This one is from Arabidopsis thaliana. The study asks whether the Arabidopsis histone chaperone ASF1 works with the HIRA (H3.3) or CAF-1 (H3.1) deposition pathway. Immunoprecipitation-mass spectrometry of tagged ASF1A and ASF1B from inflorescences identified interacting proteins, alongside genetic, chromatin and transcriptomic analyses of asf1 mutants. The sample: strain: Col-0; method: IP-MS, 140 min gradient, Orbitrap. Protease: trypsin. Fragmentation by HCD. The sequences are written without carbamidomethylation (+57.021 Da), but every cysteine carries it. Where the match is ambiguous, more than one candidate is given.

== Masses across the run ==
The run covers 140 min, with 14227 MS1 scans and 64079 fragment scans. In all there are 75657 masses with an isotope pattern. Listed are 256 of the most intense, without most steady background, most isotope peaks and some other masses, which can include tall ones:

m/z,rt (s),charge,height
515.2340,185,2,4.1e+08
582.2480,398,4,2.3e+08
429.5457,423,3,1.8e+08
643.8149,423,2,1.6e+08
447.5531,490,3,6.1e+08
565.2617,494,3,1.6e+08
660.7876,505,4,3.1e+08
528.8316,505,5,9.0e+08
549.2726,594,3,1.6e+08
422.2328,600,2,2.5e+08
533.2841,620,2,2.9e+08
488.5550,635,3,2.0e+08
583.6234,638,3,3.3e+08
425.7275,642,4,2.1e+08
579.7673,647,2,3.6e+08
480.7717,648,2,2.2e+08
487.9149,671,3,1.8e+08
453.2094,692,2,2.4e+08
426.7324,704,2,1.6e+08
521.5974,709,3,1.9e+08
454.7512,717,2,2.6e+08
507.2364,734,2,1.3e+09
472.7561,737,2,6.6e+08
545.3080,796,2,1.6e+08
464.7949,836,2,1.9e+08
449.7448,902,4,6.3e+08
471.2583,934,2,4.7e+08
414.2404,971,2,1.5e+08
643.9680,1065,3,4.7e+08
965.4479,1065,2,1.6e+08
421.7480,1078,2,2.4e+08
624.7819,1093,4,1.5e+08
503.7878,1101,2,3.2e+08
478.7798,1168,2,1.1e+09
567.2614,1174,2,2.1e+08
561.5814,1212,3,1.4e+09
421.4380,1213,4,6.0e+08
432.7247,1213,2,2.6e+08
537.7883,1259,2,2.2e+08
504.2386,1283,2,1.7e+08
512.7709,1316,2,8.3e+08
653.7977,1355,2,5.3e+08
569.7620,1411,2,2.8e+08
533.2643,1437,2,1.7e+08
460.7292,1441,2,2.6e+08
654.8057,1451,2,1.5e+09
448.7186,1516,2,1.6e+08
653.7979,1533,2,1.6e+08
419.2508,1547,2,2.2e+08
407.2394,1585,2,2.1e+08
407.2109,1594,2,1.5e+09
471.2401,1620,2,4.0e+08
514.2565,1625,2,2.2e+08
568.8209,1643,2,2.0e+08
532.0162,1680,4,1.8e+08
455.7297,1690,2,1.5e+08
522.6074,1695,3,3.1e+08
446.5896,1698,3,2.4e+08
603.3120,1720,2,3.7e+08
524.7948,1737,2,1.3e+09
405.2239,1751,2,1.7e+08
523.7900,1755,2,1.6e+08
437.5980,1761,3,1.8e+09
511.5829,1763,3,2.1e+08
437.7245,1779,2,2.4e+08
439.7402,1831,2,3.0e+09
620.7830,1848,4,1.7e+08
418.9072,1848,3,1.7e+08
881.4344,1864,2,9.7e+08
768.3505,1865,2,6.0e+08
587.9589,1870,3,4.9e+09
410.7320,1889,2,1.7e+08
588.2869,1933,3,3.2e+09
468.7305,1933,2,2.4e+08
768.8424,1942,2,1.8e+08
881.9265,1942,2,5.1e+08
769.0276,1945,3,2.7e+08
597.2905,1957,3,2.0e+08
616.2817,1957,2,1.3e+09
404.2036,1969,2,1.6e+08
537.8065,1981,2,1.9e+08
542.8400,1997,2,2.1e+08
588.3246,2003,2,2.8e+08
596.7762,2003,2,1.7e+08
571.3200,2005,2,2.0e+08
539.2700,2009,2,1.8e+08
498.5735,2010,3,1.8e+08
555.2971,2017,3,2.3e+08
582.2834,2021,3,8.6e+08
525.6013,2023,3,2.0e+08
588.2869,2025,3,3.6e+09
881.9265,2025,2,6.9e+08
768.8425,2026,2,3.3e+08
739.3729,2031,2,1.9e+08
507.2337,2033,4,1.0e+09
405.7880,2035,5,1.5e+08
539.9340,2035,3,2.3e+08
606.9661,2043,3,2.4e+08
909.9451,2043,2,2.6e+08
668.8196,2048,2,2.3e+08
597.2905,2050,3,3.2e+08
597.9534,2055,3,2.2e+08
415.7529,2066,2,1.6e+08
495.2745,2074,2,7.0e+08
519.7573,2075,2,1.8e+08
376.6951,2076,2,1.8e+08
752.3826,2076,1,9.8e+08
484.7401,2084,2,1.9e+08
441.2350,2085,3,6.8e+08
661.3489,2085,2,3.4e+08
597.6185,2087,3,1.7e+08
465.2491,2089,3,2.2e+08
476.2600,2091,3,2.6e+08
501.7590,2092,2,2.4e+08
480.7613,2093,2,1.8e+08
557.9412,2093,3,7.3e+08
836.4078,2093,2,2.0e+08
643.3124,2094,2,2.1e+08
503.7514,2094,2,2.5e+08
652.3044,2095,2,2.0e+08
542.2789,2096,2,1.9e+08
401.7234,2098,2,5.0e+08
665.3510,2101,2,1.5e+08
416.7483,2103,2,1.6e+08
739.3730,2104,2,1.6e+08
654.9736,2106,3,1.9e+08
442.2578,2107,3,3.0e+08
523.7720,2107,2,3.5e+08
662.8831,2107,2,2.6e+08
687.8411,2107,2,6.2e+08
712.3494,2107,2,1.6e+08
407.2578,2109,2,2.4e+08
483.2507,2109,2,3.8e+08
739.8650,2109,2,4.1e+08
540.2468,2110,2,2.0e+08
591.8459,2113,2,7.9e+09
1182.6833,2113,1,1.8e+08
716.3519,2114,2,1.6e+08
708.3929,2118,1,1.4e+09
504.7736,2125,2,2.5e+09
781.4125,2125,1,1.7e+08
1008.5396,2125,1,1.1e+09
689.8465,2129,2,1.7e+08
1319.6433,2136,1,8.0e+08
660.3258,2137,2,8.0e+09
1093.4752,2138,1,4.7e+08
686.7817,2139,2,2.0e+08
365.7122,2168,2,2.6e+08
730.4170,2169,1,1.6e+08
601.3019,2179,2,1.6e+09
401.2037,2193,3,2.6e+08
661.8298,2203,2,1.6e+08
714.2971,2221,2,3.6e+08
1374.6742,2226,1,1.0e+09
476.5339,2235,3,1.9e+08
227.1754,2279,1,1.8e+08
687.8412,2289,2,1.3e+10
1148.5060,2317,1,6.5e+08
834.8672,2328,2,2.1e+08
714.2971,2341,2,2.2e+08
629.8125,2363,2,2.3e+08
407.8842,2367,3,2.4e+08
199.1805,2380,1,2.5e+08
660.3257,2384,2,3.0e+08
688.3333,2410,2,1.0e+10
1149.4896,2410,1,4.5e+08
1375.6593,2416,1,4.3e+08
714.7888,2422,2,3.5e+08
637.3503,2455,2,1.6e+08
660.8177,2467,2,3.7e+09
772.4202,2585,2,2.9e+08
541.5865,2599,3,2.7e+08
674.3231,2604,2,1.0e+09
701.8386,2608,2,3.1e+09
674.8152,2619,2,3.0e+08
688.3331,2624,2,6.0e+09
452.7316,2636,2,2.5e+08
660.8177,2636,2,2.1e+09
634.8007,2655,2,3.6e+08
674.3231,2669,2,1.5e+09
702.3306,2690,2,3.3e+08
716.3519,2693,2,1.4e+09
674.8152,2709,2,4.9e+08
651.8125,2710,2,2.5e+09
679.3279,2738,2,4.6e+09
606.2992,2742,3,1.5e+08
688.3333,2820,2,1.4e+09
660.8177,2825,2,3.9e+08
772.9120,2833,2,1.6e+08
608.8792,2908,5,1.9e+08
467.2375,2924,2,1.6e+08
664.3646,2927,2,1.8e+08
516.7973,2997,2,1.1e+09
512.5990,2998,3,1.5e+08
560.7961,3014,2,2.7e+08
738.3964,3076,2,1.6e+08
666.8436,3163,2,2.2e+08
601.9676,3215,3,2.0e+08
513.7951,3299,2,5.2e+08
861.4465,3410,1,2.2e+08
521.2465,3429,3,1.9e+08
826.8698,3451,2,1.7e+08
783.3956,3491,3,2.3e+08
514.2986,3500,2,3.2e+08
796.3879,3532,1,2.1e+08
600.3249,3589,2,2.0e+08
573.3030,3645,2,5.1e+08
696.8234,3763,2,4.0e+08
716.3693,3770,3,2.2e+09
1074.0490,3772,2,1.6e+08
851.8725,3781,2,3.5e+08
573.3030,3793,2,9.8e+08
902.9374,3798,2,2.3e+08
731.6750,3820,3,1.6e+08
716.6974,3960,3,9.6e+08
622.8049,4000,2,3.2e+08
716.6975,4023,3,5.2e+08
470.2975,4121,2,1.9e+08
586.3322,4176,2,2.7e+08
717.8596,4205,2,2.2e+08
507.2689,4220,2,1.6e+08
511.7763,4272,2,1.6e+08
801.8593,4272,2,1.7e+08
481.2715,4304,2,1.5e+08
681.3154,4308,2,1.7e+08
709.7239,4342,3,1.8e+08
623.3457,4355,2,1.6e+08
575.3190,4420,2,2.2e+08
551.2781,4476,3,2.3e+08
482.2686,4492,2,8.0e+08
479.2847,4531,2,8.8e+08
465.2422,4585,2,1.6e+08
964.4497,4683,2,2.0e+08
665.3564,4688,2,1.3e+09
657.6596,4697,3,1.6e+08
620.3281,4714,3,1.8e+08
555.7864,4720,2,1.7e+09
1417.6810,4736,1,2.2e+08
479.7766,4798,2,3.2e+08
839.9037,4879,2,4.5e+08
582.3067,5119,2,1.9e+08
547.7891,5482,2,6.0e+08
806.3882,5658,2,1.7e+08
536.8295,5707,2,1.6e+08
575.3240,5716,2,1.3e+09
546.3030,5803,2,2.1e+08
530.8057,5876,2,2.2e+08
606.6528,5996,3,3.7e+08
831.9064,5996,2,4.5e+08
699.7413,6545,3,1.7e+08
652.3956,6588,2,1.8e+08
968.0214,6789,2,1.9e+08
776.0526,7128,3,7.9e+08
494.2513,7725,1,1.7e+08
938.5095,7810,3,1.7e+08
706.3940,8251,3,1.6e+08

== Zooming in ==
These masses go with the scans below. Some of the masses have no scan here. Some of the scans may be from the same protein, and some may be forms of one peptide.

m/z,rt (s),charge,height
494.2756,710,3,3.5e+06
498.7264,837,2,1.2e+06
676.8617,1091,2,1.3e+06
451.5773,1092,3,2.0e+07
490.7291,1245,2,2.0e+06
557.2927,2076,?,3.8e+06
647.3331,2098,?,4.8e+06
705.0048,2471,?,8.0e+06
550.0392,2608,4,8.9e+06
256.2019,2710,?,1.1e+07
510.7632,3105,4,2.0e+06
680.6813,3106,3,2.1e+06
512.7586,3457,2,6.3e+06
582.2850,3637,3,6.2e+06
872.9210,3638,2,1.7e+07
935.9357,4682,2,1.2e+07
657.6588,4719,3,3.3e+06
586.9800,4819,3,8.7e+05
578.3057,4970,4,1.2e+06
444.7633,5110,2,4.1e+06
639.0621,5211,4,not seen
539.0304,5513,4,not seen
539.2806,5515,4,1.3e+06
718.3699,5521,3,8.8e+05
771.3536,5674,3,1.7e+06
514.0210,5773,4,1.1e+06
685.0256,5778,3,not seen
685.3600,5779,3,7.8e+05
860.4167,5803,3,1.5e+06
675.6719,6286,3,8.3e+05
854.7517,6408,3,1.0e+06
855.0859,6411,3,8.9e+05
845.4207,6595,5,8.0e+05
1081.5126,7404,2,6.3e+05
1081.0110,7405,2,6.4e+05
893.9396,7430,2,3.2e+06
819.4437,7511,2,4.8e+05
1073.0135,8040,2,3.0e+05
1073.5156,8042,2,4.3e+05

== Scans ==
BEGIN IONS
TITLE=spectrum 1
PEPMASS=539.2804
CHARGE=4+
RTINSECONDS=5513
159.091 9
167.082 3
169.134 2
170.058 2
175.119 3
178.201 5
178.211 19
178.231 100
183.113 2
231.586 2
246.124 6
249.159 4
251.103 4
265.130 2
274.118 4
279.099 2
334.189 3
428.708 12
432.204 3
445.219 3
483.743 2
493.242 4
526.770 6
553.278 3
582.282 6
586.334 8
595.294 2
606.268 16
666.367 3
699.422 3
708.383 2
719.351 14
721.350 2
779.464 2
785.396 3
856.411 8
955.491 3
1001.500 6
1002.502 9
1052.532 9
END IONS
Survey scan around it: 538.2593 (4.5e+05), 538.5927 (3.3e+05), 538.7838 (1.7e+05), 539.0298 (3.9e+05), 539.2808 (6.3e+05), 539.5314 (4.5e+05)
First choice: KWITGISWEPVHLSSPCR with an M+1 precursor [confident]
Fragment ions: 175.119 [y1] | 432.204 [y3] | 606.268 [y5] | 719.351 [y6] | 856.411 [y7] | 428.708 [y7^2+] | 1052.532 [y9] | 526.770 [y9^2+] | 586.334 [b5] | 699.422 [b6] | 582.282 [y10-H2O^2+] | 334.189 [internal-PVH] | 159.091 [imm W]

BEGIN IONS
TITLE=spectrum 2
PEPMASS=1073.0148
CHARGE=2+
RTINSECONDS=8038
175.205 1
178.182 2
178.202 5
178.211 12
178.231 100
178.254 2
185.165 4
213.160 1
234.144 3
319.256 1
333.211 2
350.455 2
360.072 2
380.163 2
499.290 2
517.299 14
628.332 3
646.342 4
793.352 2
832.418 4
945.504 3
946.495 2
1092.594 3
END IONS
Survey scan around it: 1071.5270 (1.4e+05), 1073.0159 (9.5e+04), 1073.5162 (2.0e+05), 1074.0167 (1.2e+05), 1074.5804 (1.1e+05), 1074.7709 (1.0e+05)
First choice: LVSGSDDFTMFLWEPSVSK [probable]
Fragment ions: 234.144 [y2] | 333.211 [y3] | 517.299 [y5] | 646.342 [y6] | 832.418 [y7] | 945.504 [y8] | 213.160 [b2] | 499.290 [y5-H2O] | 628.332 [y6-H2O] | 185.165 [a2] | 380.163 [internal-FTM]

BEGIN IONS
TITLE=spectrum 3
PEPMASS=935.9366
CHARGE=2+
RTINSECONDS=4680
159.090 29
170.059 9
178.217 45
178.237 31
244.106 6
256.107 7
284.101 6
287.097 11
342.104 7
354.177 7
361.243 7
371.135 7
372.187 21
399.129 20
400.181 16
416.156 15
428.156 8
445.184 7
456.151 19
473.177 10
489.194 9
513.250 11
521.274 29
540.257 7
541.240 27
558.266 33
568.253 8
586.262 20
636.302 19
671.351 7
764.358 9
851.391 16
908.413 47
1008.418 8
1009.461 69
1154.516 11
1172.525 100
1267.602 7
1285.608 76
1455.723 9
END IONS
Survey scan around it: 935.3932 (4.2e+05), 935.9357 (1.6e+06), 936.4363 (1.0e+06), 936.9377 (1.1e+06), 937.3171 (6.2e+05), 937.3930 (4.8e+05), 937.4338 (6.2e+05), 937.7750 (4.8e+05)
First choice: WGGDGIIYTGSQDCTIK [confident]
Fragment ions: 361.243 [y3] | 521.274 [y4] | 636.302 [y5] | 764.358 [y6] | 851.391 [y7] | 908.413 [y8] | 1009.461 [y9] | 1172.525 [y10] | 1285.608 [y11] | 1455.723 [y13] | 244.106 [b2] | 416.156 [b4] | 473.177 [b5] | 586.262 [b6] | 1154.516 [y10-H2O] | 1267.602 [y11-H2O] | 568.253 [b6-H2O] | 445.184 [a5] | 558.266 [a6] | 287.097 [internal-GGDG] | 159.090 [imm W]

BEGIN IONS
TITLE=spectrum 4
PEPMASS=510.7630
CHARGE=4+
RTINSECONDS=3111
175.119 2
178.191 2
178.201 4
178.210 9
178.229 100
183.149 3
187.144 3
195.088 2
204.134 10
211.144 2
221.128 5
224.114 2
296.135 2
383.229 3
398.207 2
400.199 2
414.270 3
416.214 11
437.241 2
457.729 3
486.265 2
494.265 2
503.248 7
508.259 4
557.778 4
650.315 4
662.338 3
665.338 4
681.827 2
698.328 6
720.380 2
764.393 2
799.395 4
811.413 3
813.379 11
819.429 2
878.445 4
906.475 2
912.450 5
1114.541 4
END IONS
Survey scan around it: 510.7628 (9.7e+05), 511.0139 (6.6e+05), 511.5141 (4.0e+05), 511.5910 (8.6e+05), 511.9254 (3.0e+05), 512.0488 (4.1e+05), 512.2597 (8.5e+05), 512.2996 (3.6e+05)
First choice: LTGHQQLVNHVYFSPDGK [probable]
Fragment ions: 204.134 [y2] | 416.214 [y4] | 503.248 [y5] | 650.315 [y6] | 813.379 [y7] | 912.450 [y8] | 665.338 [b6] | 398.207 [y4-H2O] | 187.144 [a2] | 296.135 [internal-TGH] | 400.199 [internal-HVY]

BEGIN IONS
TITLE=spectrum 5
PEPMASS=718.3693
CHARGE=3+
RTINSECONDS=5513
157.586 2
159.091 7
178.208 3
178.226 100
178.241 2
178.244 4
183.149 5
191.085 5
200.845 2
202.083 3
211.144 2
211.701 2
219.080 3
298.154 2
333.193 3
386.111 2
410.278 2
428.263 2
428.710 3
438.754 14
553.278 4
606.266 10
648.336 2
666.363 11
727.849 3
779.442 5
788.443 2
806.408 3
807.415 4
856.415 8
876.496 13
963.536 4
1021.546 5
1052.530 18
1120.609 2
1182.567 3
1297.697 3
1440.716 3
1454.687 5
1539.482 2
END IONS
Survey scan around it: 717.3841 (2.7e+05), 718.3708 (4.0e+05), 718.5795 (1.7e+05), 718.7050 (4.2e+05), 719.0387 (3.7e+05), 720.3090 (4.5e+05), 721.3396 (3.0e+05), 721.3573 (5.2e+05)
First choice: KWITGISWEPVHLSSPCR [probable]
Fragment ions: 606.266 [y5] | 856.415 [y7] | 428.710 [y7^2+] | 1052.530 [y9] | 1454.687 [y12] | 727.849 [y12^2+] | 428.263 [b3] | 1297.697 [b11] | 298.154 [b2-NH3] | 159.091 [imm W]

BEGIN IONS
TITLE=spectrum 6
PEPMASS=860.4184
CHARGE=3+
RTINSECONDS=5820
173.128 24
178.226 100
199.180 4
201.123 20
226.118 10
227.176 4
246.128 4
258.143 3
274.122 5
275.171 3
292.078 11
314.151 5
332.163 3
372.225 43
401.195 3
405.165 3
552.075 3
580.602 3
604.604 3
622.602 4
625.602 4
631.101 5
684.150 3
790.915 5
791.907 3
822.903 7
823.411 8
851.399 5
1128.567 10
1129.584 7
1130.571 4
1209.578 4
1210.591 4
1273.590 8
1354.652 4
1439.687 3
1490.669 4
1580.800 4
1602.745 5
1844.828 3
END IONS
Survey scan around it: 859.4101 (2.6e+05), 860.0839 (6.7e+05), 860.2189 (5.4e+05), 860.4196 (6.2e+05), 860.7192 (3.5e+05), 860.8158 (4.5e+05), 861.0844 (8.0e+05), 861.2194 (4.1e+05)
First choice: TVMCLLTDPEGTHLGSAM(+15.99)YIPQK with an M+1 precursor [possible]
Fragment ions: 275.171 [y2] | 372.225 [y3] | 822.903 [y15^2+] | 201.123 [b2] | 332.163 [b3] | 258.143 [y2-NH3] | 1580.800 [y15-CH4SO] | 314.151 [b3-H2O] | 173.128 [a2] | 405.165 [internal-MCL] | 823.411 [y15^2+ iso1]

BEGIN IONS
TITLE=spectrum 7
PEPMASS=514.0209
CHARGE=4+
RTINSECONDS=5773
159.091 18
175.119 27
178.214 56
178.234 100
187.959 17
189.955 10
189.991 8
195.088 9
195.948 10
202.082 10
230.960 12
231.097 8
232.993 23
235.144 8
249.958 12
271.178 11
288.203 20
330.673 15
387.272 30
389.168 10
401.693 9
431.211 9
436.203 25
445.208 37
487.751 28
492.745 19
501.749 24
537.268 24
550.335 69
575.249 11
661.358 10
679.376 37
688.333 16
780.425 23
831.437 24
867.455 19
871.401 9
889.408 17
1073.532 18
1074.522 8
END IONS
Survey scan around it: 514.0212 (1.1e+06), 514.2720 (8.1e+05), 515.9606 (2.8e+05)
First choice: GHGHWINSLALSTEYVLR [confident]
Fragment ions: 175.119 [y1] | 288.203 [y2] | 387.272 [y3] | 550.335 [y4] | 679.376 [y5] | 780.425 [y6] | 867.455 [y7] | 195.088 [b2] | 389.168 [b4] | 575.249 [b5] | 688.333 [b6] | 401.693 [b7^2+] | 889.408 [b8] | 445.208 [b8^2+] | 501.749 [b9^2+] | 1073.532 [b10] | 537.268 [b10^2+] | 271.178 [y2-NH3] | 871.401 [b8-H2O] | 436.203 [b8-H2O^2+] | 492.745 [b9-H2O^2+] | 202.082 [internal-NS] | 231.097 [internal-TE] | 431.211 [internal-LSTE] | 159.091 [imm W]

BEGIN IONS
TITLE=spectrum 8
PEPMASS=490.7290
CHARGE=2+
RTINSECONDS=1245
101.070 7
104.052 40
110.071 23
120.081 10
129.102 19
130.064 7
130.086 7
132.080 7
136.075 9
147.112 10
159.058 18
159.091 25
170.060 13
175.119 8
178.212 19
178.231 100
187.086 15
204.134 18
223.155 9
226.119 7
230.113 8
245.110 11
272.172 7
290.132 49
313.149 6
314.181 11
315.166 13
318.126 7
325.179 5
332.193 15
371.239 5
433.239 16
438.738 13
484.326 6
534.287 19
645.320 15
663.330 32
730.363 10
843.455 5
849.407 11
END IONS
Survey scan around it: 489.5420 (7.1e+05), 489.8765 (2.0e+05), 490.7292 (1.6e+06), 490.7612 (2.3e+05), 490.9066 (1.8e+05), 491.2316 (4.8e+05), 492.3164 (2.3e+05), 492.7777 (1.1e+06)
First choice: MWETTQGK [confident]
Fragment ions: 147.112 [y1] | 204.134 [y2] | 332.193 [y3] | 433.239 [y4] | 534.287 [y5] | 663.330 [y6] | 849.407 [y7] | 318.126 [b2] | 129.102 [y1-H2O] | 130.086 [y1-NH3] | 314.181 [y3-H2O] | 315.166 [y3-NH3] | 645.320 [y6-H2O] | 290.132 [a2] | 230.113 [internal-TQ] | 101.070 [imm Q] | 104.052 [imm M] | 159.091 [imm W]

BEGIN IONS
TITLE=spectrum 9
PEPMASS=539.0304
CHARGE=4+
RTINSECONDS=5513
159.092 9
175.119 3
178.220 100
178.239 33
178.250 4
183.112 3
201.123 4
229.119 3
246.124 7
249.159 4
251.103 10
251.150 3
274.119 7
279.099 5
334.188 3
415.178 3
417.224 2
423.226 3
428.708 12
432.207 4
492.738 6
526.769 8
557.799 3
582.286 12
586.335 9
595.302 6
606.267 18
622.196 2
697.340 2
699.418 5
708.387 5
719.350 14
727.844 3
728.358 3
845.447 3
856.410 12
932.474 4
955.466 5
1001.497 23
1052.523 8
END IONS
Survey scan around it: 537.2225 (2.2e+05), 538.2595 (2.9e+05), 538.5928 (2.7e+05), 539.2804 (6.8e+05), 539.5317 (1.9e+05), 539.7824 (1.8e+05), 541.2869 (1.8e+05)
The same neutral mass as scan 5, at another charge and at about the same time. Shared peaks include that scan's y5, y7, y7^2+, y9 and y12^2+.
First choice: KWITGISWEPVHLSSPCR [confident]
Fragment ions: 175.119 [y1] | 432.207 [y3] | 606.267 [y5] | 719.350 [y6] | 856.410 [y7] | 428.708 [y7^2+] | 1052.523 [y9] | 526.769 [y9^2+] | 727.844 [y12^2+] | 586.335 [b5] | 699.418 [b6] | 415.178 [y3-NH3] | 582.286 [y10-H2O^2+] | 334.188 [internal-PVH] | 159.092 [imm W]

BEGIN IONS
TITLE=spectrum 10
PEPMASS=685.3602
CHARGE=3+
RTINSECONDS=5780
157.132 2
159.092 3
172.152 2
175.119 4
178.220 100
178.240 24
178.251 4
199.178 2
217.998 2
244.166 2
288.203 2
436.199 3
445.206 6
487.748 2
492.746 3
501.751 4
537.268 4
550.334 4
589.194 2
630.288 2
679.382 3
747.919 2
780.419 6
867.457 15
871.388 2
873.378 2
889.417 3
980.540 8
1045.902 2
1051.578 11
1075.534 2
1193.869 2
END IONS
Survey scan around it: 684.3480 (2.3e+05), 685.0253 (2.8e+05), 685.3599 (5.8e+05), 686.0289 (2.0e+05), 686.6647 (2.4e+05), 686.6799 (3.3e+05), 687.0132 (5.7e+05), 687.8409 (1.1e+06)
First choice: GHGHWINSLALSTEYVLR with an M+1 precursor [confident]
Fragment ions: 175.119 [y1] | 288.203 [y2] | 550.334 [y4] | 679.382 [y5] | 780.419 [y6] | 867.457 [y7] | 980.540 [y8] | 1051.578 [y9] | 445.206 [b8^2+] | 501.751 [b9^2+] | 537.268 [b10^2+] | 871.388 [b8-H2O] | 436.199 [b8-H2O^2+] | 492.746 [b9-H2O^2+] | 159.092 [imm W]

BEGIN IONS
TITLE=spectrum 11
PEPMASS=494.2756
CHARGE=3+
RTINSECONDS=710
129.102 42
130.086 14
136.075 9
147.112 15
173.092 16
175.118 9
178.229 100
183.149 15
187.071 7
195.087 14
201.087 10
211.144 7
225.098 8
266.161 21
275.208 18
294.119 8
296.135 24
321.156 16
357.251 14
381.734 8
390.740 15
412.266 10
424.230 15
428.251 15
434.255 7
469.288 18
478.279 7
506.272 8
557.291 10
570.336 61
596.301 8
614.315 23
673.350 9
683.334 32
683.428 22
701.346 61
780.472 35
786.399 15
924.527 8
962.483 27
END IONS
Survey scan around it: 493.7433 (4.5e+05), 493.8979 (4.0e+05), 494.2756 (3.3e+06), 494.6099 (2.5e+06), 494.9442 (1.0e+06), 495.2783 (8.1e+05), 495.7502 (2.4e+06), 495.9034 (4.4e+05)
First choice: KGELEGSPLTGHKK [confident]
Fragment ions: 147.112 [y1] | 275.208 [y2] | 412.266 [y3] | 469.288 [y4] | 570.336 [y5] | 780.472 [y7] | 390.740 [y7^2+] | 434.255 [y8^2+] | 924.527 [y9] | 428.251 [b4] | 557.291 [b5] | 614.315 [b6] | 701.346 [b7] | 129.102 [y1-H2O] | 130.086 [y1-NH3] | 381.734 [y7-H2O^2+] | 596.301 [b6-H2O] | 683.334 [b7-H2O] | 673.350 [a7] | 183.149 [internal-PL-CO] | 187.071 [internal-GE] | 195.087 [internal-GH] | 211.144 [internal-PL] | 266.161 [internal-HK] | 296.135 [internal-TGH] | 424.230 [internal-TGHK] | 506.272 [internal-PLTGH]

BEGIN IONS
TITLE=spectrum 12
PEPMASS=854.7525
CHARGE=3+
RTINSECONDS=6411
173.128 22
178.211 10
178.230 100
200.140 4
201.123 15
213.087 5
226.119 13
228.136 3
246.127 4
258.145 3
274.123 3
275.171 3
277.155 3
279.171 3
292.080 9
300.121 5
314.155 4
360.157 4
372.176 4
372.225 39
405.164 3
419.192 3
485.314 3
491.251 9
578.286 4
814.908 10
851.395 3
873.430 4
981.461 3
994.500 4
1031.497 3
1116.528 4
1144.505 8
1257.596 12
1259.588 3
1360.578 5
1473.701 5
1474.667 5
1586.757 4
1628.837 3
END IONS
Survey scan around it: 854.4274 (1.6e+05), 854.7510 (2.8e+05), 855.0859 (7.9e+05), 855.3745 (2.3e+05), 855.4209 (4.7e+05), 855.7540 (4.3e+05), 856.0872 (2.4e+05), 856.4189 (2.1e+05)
First choice: TVMCLLTDPEGTHLGSAMYIPQK [probable]
Fragment ions: 275.171 [y2] | 372.225 [y3] | 485.314 [y4] | 994.500 [y9] | 814.908 [y15^2+] | 201.123 [b2] | 1031.497 [b9] | 258.145 [y2-NH3] | 314.155 [b3-H2O] | 173.128 [a2] | 405.164 [internal-MCL]

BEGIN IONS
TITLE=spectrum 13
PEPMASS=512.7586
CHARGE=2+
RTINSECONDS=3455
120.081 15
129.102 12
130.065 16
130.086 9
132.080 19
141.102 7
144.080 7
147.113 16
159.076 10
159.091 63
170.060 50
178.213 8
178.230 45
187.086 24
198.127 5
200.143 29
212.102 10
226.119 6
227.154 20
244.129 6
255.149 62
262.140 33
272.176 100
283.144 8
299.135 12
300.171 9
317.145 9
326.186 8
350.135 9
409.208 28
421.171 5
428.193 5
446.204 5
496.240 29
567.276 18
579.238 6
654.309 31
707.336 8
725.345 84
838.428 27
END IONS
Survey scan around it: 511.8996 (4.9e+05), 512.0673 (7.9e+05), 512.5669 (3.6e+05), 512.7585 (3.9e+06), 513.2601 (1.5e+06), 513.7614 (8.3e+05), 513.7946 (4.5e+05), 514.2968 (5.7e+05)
First choice: WIASASFDK [confident]
Fragment ions: 147.113 [y1] | 262.140 [y2] | 409.208 [y3] | 496.240 [y4] | 567.276 [y5] | 654.309 [y6] | 725.345 [y7] | 838.428 [y8] | 300.171 [b2] | 129.102 [y1-H2O] | 130.086 [y1-NH3] | 244.129 [y2-H2O] | 707.336 [y7-H2O] | 272.176 [a2] | 159.076 [internal-AS] | 317.145 [internal-ASAS] | 350.135 [internal-SFD] | 421.171 [internal-ASFD] | 120.081 [imm F] | 159.091 [imm W]

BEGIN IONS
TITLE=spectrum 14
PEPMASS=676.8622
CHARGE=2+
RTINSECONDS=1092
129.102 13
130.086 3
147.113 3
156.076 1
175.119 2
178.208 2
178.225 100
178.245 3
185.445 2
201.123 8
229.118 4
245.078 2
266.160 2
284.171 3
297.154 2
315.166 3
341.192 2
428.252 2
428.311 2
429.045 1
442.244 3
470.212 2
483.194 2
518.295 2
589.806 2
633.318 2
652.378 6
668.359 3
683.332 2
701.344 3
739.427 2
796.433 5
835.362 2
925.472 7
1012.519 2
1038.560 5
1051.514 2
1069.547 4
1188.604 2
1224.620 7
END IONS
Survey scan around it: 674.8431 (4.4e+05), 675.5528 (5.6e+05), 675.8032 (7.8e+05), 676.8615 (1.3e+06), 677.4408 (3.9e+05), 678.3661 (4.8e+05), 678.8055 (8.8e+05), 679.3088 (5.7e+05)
Relative to scan 11, the neutral mass is about 128.10 Da lighter. Recurring here: scan 11's b4, b7 and y1. Shifted by that mass: scan 11's y3 to 284.171 (y2 here), y4 to 341.192 (y3 here), y5 to 442.244 (y4 here), y7 to 652.378 (y6 here), y9 to 796.433 (y8 here).
First choice: KGELEGSPLTGHK [confident]
Fragment ions: 147.113 [y1] | 284.171 [y2] | 341.192 [y3] | 442.244 [y4] | 652.378 [y6] | 796.433 [y8] | 925.472 [y9] | 1038.560 [y10] | 1224.620 [y12] | 315.166 [b3] | 428.252 [b4] | 701.344 [b7] | 1012.519 [b10] | 1069.547 [b11] | 129.102 [y1-H2O] | 130.086 [y1-NH3] | 266.160 [y2-H2O] | 297.154 [b3-H2O] | 683.332 [b7-H2O] | 1188.604 [b12-H2O]

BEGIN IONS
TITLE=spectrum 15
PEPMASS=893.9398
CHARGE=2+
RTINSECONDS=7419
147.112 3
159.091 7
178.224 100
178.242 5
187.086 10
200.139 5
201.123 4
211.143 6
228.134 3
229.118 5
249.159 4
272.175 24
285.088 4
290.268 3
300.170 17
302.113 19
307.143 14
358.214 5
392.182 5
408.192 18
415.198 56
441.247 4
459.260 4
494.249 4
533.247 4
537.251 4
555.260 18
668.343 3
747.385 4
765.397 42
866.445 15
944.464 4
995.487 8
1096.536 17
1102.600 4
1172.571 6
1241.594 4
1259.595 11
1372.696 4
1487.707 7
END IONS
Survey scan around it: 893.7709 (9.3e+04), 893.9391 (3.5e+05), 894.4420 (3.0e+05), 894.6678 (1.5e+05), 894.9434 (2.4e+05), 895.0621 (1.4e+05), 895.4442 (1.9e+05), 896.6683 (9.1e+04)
First choice: LWDLYTETPLFTCK [confident]
Fragment ions: 147.112 [y1] | 307.143 [y2] | 408.192 [y3] | 555.260 [y4] | 668.343 [y5] | 765.397 [y6] | 866.445 [y7] | 995.487 [y8] | 1096.536 [y9] | 1259.595 [y10] | 1487.707 [y12] | 300.170 [b2] | 415.198 [b3] | 537.251 [y4-H2O] | 747.385 [y6-H2O] | 1241.594 [y10-H2O] | 272.175 [a2] | 201.123 [internal-DL-CO] | 211.143 [internal-PL] | 229.118 [internal-DL] | 302.113 [internal-WD] | 358.214 [internal-PLF] | 392.182 [internal-DLY] | 459.260 [internal-TPLF] | 159.091 [imm W]

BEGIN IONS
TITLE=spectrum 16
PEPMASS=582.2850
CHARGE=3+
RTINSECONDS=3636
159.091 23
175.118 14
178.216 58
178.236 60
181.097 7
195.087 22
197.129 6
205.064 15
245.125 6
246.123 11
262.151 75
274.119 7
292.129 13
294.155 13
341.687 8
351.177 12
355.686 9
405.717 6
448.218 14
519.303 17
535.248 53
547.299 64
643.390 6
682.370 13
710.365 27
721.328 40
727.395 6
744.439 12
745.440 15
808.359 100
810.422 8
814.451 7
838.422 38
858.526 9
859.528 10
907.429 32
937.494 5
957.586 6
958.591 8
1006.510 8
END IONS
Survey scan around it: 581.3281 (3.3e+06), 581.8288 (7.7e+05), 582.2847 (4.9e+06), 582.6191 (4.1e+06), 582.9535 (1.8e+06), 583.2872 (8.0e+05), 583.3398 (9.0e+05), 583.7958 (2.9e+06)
First choice: GHVGPVYQVSWSADSR [confident]
Fragment ions: 175.118 [y1] | 262.151 [y2] | 448.218 [y4] | 535.248 [y5] | 721.328 [y6] | 808.359 [y7] | 907.429 [y8] | 195.087 [b2] | 294.155 [b3] | 351.177 [b4] | 547.299 [b6] | 710.365 [b7] | 355.686 [b7^2+] | 838.422 [b8] | 937.494 [b9] | 245.125 [y2-NH3] | 1006.510 [b10-H2O] | 519.303 [a6] | 682.370 [a7] | 810.422 [a8] | 197.129 [internal-PV] | 246.123 [internal-SW-CO] | 274.119 [internal-SW] | 292.129 [internal-YQ] | 159.091 [imm W]

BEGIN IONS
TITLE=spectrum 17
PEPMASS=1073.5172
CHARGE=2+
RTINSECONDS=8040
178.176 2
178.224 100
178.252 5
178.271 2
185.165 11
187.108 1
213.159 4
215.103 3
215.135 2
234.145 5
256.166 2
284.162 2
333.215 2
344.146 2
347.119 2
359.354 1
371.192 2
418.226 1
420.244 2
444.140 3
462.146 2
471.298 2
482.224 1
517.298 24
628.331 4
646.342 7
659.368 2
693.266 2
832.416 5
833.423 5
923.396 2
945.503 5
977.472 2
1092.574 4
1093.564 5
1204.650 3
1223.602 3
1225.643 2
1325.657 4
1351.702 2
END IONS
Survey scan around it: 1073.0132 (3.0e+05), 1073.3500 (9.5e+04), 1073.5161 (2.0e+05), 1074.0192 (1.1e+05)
First choice: LVSGSDDFTMFLWEPSVSK with an M+1 precursor [confident]
Fragment ions: 234.145 [y2] | 333.215 [y3] | 420.244 [y4] | 517.298 [y5] | 646.342 [y6] | 832.416 [y7] | 945.503 [y8] | 1092.574 [y9] | 1223.602 [y10] | 213.159 [b2] | 628.331 [y6-H2O] | 185.165 [a2] | 284.162 [internal-PSV] | 347.119 [internal-SGSD] | 371.192 [internal-PSVS] | 833.423 [y7 iso1]

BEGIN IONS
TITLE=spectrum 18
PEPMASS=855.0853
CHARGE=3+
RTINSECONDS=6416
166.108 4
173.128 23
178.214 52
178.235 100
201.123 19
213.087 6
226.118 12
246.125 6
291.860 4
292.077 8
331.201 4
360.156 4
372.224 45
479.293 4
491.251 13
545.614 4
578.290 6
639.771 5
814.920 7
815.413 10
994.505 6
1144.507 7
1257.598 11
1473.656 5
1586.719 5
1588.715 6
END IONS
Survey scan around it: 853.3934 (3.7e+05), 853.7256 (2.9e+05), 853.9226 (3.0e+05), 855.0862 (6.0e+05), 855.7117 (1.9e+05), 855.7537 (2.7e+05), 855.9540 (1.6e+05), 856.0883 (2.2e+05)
First choice: TVMCLLTDPEGTHLGSAMYIPQK with an M+1 precursor [possible]
Fragment ions: 372.224 [y3] | 994.505 [y9] | 814.920 [y15^2+] | 201.123 [b2] | 173.128 [a2]

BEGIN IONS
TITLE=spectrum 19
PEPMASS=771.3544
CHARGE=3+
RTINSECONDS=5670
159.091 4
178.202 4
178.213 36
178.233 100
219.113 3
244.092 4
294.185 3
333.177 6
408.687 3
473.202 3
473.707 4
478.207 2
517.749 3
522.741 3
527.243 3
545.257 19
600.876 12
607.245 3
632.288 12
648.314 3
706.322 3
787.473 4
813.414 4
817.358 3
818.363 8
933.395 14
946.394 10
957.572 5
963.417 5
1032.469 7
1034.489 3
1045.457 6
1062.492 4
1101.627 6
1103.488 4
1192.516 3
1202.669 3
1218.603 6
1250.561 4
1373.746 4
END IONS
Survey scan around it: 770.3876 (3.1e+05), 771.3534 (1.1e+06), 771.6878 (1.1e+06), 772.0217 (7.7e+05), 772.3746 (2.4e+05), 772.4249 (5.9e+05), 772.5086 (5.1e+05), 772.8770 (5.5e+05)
First choice: QDLPGHADEVFAVDWSPDGEK [confident]
Fragment ions: 333.177 [y3] | 545.257 [y5] | 632.288 [y6] | 818.363 [y7] | 933.395 [y8] | 1032.469 [y9] | 1103.488 [y10] | 1250.561 [y11] | 244.092 [b2] | 648.314 [b6] | 963.417 [b9] | 1062.492 [b10] | 527.243 [y5-H2O] | 817.358 [b8-NH3] | 408.687 [b8-H2O^2+] | 946.394 [b9-NH3] | 473.202 [b9-H2O^2+] | 473.707 [b9-NH3^2+] | 1045.457 [b10-NH3] | 522.741 [b10-H2O^2+] | 1192.516 [b11-NH3] | 1034.489 [a10] | 478.207 [internal-PGHAD] | 607.245 [internal-PGHADE] | 159.091 [imm W]

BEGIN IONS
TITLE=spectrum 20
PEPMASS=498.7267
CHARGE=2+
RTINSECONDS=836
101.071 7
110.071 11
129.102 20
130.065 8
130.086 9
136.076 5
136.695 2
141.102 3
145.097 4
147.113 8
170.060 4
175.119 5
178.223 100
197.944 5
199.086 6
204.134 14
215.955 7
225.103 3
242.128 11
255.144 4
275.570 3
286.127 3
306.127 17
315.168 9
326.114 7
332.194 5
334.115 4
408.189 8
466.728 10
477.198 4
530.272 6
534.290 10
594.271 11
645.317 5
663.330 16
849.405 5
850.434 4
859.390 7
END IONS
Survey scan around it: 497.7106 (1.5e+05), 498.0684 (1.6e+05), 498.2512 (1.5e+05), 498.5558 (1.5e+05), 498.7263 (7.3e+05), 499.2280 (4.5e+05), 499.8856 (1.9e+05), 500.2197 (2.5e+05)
Against scan 8, the neutral mass is about 16.00 Da heavier. Shared peaks include that scan's y1, y2, y3, y5, y6 and y7.
First choice: M(+15.99)WETTQGK [confident]
Fragment ions: 147.113 [y1] | 204.134 [y2] | 332.194 [y3] | 534.290 [y5] | 663.330 [y6] | 849.405 [y7] | 129.102 [y1-H2O] | 130.086 [y1-NH3] | 315.168 [y3-NH3] | 645.317 [y6-H2O] | 306.127 [a2] | 466.728 [p-CH4SO^2+] | 101.071 [imm Q]

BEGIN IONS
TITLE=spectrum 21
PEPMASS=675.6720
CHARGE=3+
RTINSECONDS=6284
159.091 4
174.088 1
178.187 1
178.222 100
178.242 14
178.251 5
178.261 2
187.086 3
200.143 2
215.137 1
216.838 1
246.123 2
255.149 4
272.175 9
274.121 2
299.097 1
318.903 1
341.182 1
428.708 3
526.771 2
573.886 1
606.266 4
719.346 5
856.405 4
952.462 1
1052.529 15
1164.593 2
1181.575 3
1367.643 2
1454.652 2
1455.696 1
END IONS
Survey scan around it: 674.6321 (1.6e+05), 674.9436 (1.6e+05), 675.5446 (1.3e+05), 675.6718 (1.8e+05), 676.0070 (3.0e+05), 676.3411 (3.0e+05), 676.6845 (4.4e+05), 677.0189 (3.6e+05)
Against scan 5, the neutral mass is about 128.09 Da lighter. The peaks in common include that scan's y5, y7, y7^2+ and y9.
First choice: WITGISWEPVHLSSPCR [probable]
Fragment ions: 606.266 [y5] | 719.346 [y6] | 856.405 [y7] | 428.708 [y7^2+] | 1052.529 [y9] | 526.771 [y9^2+] | 1181.575 [y10] | 1367.643 [y11] | 272.175 [a2] | 159.091 [imm W]

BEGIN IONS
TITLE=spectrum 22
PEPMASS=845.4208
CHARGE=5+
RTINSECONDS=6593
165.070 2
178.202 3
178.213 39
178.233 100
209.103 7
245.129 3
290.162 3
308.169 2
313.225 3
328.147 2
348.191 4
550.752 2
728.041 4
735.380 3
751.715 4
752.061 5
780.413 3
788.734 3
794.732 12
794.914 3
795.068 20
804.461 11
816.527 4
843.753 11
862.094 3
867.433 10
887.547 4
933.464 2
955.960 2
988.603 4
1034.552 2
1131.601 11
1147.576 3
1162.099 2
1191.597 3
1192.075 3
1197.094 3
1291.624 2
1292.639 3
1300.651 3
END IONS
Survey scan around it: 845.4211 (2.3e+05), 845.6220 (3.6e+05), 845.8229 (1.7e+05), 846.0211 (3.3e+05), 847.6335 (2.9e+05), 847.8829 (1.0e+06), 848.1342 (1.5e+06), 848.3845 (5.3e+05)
First choice: no confident match

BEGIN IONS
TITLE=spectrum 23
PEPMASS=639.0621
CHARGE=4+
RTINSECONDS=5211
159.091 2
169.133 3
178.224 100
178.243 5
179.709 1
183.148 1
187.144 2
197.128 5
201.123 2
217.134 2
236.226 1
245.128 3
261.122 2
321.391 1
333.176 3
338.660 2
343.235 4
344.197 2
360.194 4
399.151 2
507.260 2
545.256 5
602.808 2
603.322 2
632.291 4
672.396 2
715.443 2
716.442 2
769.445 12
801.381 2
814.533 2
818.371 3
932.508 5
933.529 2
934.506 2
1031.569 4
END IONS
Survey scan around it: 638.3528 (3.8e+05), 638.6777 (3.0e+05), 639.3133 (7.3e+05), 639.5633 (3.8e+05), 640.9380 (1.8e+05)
Relative to scan 19, the neutral mass is about 241.18 Da heavier. Recurring here: scan 19's y3, y5, y6 and y7.
First choice: LKQDLPGHADEVFAVDWSPDGEK [possible]
Fragment ions: 333.176 [y3] | 545.256 [y5] | 632.291 [y6] | 818.371 [y7] | 602.808 [b11^2+] | 159.091 [imm W]

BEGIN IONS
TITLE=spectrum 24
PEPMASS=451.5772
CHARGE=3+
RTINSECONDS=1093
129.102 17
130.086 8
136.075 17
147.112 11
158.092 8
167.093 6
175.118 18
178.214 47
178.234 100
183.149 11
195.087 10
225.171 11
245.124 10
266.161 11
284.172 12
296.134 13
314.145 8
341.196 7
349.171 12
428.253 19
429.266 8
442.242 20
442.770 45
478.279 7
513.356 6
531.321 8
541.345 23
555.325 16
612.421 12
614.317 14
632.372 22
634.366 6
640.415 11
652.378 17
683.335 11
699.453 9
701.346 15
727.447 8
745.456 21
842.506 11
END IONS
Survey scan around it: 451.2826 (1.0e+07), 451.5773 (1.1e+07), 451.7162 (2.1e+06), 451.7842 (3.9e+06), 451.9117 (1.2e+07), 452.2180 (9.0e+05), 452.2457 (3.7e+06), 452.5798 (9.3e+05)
Same neutral mass as scan 14, at another charge and at about the same time. Shared peaks include that scan's b4, b7, y1, y2, y3, y4 and y6.
First choice: KGELEGSPLTGHK [confident]
Fragment ions: 147.112 [y1] | 284.172 [y2] | 341.196 [y3] | 442.242 [y4] | 555.325 [y5] | 652.378 [y6] | 428.253 [b4] | 614.317 [b6] | 701.346 [b7] | 129.102 [y1-H2O] | 130.086 [y1-NH3] | 266.161 [y2-H2O] | 634.366 [y6-H2O] | 683.335 [b7-H2O] | 296.134 [internal-TGH]
Likely also present: RLTGIVSR/2 at m/z 451.28, with 175.118 [y1] | 531.321 [y5] | 541.345 [b5] | 632.372 [y6] | 640.415 [b6] | 727.447 [b7] | 745.456 [y7]

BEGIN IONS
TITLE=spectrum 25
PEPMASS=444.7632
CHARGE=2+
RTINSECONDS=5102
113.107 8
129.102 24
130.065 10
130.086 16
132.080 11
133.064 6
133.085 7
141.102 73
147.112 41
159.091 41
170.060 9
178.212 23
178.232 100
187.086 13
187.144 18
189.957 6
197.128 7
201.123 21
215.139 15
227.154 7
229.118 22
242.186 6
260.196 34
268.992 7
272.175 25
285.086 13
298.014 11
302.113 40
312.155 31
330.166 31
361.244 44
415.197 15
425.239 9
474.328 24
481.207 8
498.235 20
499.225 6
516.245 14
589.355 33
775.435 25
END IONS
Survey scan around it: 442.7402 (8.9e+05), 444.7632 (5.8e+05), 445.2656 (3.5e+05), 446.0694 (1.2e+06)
First choice: IWDITLK [probable]; else WIDLTLK [unlikely]
Fragment ions, assuming the first: 147.112 [y1] | 260.196 [y2] | 361.244 [y3] | 474.328 [y4] | 589.355 [y5] | 775.435 [y6] | 415.197 [b3] | 129.102 [y1-H2O] | 130.086 [y1-NH3] | 242.186 [y2-H2O] | 272.175 [a2] | 312.155 [internal-DIT-H2O] | 330.166 [internal-DIT] | 516.245 [internal-WDIT] | 159.091 [imm W]

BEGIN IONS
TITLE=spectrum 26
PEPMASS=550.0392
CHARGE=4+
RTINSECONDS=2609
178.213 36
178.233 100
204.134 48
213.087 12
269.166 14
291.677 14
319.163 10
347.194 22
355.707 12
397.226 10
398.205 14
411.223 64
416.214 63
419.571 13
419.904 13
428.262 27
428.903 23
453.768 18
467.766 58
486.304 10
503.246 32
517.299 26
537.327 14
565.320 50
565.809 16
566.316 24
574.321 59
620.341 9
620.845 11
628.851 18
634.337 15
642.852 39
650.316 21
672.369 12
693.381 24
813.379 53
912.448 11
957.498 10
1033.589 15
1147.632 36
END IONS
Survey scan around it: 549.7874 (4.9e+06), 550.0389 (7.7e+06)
First choice: RLTGHQQLVNHVYFSPDGK with an M+1 precursor [confident]
Fragment ions: 204.134 [y2] | 319.163 [y3] | 416.214 [y4] | 503.246 [y5] | 650.316 [y6] | 813.379 [y7] | 912.448 [y8] | 428.262 [b4] | 565.320 [b5] | 693.381 [b6] | 347.194 [b6^2+] | 411.223 [b7^2+] | 467.766 [b8^2+] | 1033.589 [b9] | 517.299 [b9^2+] | 1147.632 [b10] | 574.321 [b10^2+] | 642.852 [b11^2+] | 428.903 [b11^3+] | 398.205 [y4-H2O] | 565.809 [b10-NH3^2+] | 634.337 [b11-NH3^2+] | 537.327 [a5] | 213.087 [internal-PD] | 566.316 [b10-NH3^2+ iso1]

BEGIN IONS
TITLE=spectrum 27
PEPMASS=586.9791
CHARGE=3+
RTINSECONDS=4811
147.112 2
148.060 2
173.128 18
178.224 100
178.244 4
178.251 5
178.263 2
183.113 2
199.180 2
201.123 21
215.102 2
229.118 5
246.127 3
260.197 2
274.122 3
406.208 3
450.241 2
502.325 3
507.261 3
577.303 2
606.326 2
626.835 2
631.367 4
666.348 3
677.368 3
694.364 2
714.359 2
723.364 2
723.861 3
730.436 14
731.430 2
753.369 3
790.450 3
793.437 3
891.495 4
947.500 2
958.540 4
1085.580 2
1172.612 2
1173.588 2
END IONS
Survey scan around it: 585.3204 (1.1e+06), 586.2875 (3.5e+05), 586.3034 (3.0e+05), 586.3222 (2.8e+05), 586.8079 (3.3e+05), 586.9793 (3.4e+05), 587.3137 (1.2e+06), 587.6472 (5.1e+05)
First choice: SIICLSGHTLAVTCVK [confident]
Fragment ions: 147.112 [y1] | 406.208 [y3] | 507.261 [y4] | 606.326 [y5] | 677.368 [y6] | 790.450 [y7] | 891.495 [y8] | 1085.580 [y10] | 1172.612 [y11] | 723.364 [y13^2+] | 201.123 [b2] | 577.303 [b11^2+] | 626.835 [b12^2+] | 714.359 [y13-H2O^2+] | 183.113 [b2-H2O] | 173.128 [a2] | 723.861 [y13^2+ iso1]

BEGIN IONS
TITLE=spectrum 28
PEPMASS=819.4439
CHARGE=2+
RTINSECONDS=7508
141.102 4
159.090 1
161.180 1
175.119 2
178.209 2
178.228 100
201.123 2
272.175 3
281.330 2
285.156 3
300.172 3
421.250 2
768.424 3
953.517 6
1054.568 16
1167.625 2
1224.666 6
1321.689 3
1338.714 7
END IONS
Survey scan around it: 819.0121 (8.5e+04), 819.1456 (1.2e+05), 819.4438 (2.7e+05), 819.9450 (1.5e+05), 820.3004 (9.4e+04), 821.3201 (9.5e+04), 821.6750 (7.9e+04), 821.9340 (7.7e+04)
First choice: LWNGITGQFVTVFR [probable]
Fragment ions: 175.119 [y1] | 421.250 [y3] | 953.517 [y8] | 1054.568 [y9] | 1224.666 [y11] | 1338.714 [y12] | 300.172 [b2] | 1321.689 [y12-NH3] | 272.175 [a2] | 285.156 [internal-NGI] | 159.090 [imm W]

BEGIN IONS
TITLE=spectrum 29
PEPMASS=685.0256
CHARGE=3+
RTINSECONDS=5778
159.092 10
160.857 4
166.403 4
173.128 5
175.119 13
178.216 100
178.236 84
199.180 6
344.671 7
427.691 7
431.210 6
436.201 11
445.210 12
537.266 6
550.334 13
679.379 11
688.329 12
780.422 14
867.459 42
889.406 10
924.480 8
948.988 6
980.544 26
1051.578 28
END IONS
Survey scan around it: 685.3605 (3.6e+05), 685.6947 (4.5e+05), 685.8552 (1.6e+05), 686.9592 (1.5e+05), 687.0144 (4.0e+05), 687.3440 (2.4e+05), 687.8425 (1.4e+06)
Same neutral mass as scan 7, in a different charge state and at about the same time. Shared peaks include scan 7's b8, b8^2+, b10^2+, y1, y4, y5, y6 and y7.
First choice: GHGHWINSLALSTEYVLR [confident]
Fragment ions: 175.119 [y1] | 550.334 [y4] | 679.379 [y5] | 780.422 [y6] | 867.459 [y7] | 980.544 [y8] | 1051.578 [y9] | 688.329 [b6] | 344.671 [b6^2+] | 889.406 [b8] | 445.210 [b8^2+] | 537.266 [b10^2+] | 436.201 [b8-H2O^2+] | 159.092 [imm W]

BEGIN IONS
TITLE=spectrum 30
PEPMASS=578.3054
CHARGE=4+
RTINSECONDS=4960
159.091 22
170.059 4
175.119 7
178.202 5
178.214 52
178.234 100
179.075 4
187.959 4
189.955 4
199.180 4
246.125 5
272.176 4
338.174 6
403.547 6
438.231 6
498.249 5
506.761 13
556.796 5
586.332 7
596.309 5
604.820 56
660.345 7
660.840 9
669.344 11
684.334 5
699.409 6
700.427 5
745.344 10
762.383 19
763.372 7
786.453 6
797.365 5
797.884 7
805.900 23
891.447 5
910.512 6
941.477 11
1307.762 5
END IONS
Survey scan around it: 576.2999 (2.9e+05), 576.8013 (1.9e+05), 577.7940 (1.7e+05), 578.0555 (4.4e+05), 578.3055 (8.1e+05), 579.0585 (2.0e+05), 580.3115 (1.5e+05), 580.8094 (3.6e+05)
First choice: KWITGISWEPVHLSSPCRR with an M+1 precursor [confident]
Fragment ions: 175.119 [y1] | 246.125 [y3^2+] | 338.174 [y5^2+] | 438.231 [y7^2+] | 506.761 [y8^2+] | 604.820 [y10^2+] | 403.547 [y10^3+] | 669.344 [y11^2+] | 762.383 [y12^2+] | 805.900 [y13^2+] | 941.477 [y16^2+] | 586.332 [b5] | 699.409 [b6] | 786.453 [b7] | 660.345 [b17^3+] | 745.344 [y6-NH3] | 498.249 [y8-NH3^2+] | 596.309 [y10-NH3^2+] | 660.840 [y11-NH3^2+] | 159.091 [imm W]

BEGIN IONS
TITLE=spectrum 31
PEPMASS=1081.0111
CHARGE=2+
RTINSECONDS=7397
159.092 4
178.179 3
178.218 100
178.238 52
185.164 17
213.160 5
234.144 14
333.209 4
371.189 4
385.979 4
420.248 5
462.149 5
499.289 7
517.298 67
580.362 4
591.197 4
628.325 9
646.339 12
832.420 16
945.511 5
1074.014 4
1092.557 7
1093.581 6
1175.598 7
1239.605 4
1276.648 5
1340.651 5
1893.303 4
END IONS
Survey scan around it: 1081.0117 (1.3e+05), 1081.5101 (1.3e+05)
Relative to scan 2, the neutral mass is about 15.99 Da heavier. Recurring here: that scan's b2, y2, y3, y5, y6, y7 and y8.
First choice: LVSGSDDFTM(+15.99)FLWEPSVSK [confident]
Fragment ions: 234.144 [y2] | 333.209 [y3] | 420.248 [y4] | 517.298 [y5] | 646.339 [y6] | 832.420 [y7] | 945.511 [y8] | 1092.557 [y9] | 1239.605 [y10] | 1340.651 [y11] | 213.160 [b2] | 499.289 [y5-H2O] | 628.325 [y6-H2O] | 1276.648 [y11-CH4SO] | 185.164 [a2] | 371.189 [internal-PSVS] | 159.092 [imm W]

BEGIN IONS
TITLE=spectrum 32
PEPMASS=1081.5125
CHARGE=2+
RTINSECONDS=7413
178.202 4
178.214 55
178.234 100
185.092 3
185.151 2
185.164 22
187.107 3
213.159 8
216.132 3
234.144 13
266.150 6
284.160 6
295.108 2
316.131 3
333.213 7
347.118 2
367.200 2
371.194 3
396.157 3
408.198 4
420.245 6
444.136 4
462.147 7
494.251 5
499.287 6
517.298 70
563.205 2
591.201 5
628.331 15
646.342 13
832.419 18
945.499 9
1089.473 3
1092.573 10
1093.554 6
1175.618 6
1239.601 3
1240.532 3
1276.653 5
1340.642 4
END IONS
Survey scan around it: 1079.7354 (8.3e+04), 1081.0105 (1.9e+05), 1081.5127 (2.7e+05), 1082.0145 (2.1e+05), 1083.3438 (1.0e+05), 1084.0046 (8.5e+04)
First choice: LVSGSDDFTM(+15.99)FLWEPSVSK with an M+1 precursor [confident]
Fragment ions: 234.144 [y2] | 333.213 [y3] | 420.245 [y4] | 517.298 [y5] | 646.342 [y6] | 832.419 [y7] | 945.499 [y8] | 1092.573 [y9] | 1239.601 [y10] | 1340.642 [y11] | 213.159 [b2] | 216.132 [y2-H2O] | 499.287 [y5-H2O] | 628.331 [y6-H2O] | 1276.653 [y11-CH4SO] | 185.164 [a2] | 185.092 [internal-PS] | 187.107 [internal-VS] | 266.150 [internal-PSV-H2O] | 284.160 [internal-PSV] | 316.131 [internal-WE] | 347.118 [internal-SGSD] | 371.194 [internal-PSVS] | 396.157 [internal-FTM(+15.99)] | 408.198 [internal-M(+15.99)FL]

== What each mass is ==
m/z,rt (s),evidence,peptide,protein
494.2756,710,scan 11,KGELEGSPLTGHKK,NLE1
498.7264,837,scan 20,M(+15.99)WETTQGK,NLE1
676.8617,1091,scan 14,KGELEGSPLTGHK,NLE1
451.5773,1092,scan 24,KGELEGSPLTGHK,NLE1
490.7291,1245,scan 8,MWETTQGK,NLE1
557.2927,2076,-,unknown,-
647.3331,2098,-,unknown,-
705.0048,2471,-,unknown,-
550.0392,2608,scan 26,RLTGHQQLVNHVYFSPDGK with an M+1 precursor,NLE1
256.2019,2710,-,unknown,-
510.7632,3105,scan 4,LTGHQQLVNHVYFSPDGK,NLE1
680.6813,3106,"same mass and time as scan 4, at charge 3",LTGHQQLVNHVYFSPDGK,NLE1
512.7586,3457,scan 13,WIASASFDK,NLE1
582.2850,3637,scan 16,GHVGPVYQVSWSADSR,NLE1
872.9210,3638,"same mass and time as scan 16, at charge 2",GHVGPVYQVSWSADSR,NLE1
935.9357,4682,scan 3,WGGDGIIYTGSQDCTIK,NLE1
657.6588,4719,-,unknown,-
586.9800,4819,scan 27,SIICLSGHTLAVTCVK,NLE1
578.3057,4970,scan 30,KWITGISWEPVHLSSPCRR with an M+1 precursor,NLE1
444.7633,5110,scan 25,IWDITLK,NLE1
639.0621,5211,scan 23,LKQDLPGHADEVFAVDWSPDGEK (uncertain),"NLE1, if the peptide is right"
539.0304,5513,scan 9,KWITGISWEPVHLSSPCR,NLE1
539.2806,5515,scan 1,KWITGISWEPVHLSSPCR with an M+1 precursor,NLE1
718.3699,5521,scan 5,KWITGISWEPVHLSSPCR,NLE1
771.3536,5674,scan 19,QDLPGHADEVFAVDWSPDGEK,NLE1
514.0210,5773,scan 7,GHGHWINSLALSTEYVLR,NLE1
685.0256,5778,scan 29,GHGHWINSLALSTEYVLR,NLE1
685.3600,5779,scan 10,GHGHWINSLALSTEYVLR with an M+1 precursor,NLE1
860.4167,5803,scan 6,TVMCLLTDPEGTHLGSAM(+15.99)YIPQK with an M+1 precursor (uncertain),"NLE1, if the peptide is right"
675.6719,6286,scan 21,WITGISWEPVHLSSPCR,NLE1
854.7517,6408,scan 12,TVMCLLTDPEGTHLGSAMYIPQK,NLE1
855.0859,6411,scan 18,TVMCLLTDPEGTHLGSAMYIPQK with an M+1 precursor (uncertain),"NLE1, if the peptide is right"
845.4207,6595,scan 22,unknown,-
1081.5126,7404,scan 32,LVSGSDDFTM(+15.99)FLWEPSVSK with an M+1 precursor,NLE1
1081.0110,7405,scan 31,LVSGSDDFTM(+15.99)FLWEPSVSK,NLE1
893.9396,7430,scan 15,LWDLYTETPLFTCK,NLE1
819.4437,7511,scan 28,LWNGITGQFVTVFR,NLE1
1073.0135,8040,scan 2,LVSGSDDFTMFLWEPSVSK,NLE1
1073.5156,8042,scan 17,LVSGSDDFTMFLWEPSVSK with an M+1 precursor,NLE1

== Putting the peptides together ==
- Scans 1, 2, 3, 4, 5, 7, 8, 9, 10, 11, 12, 13, 14, 15, 16, 17, 19, 20, 21, 24, 25, 26, 27, 28, 29, 30, 31 and 32: 19 peptides of Notchless protein homolog (NLE1, Q9FLX9). These scans cover residues 11-33, 135-148, 182-213, 225-231, 233-273, 280-297, 332-350, 355-382, 386-415 and 438-458 of its 473 residues. Scans 6, 18 and 23 may belong here too.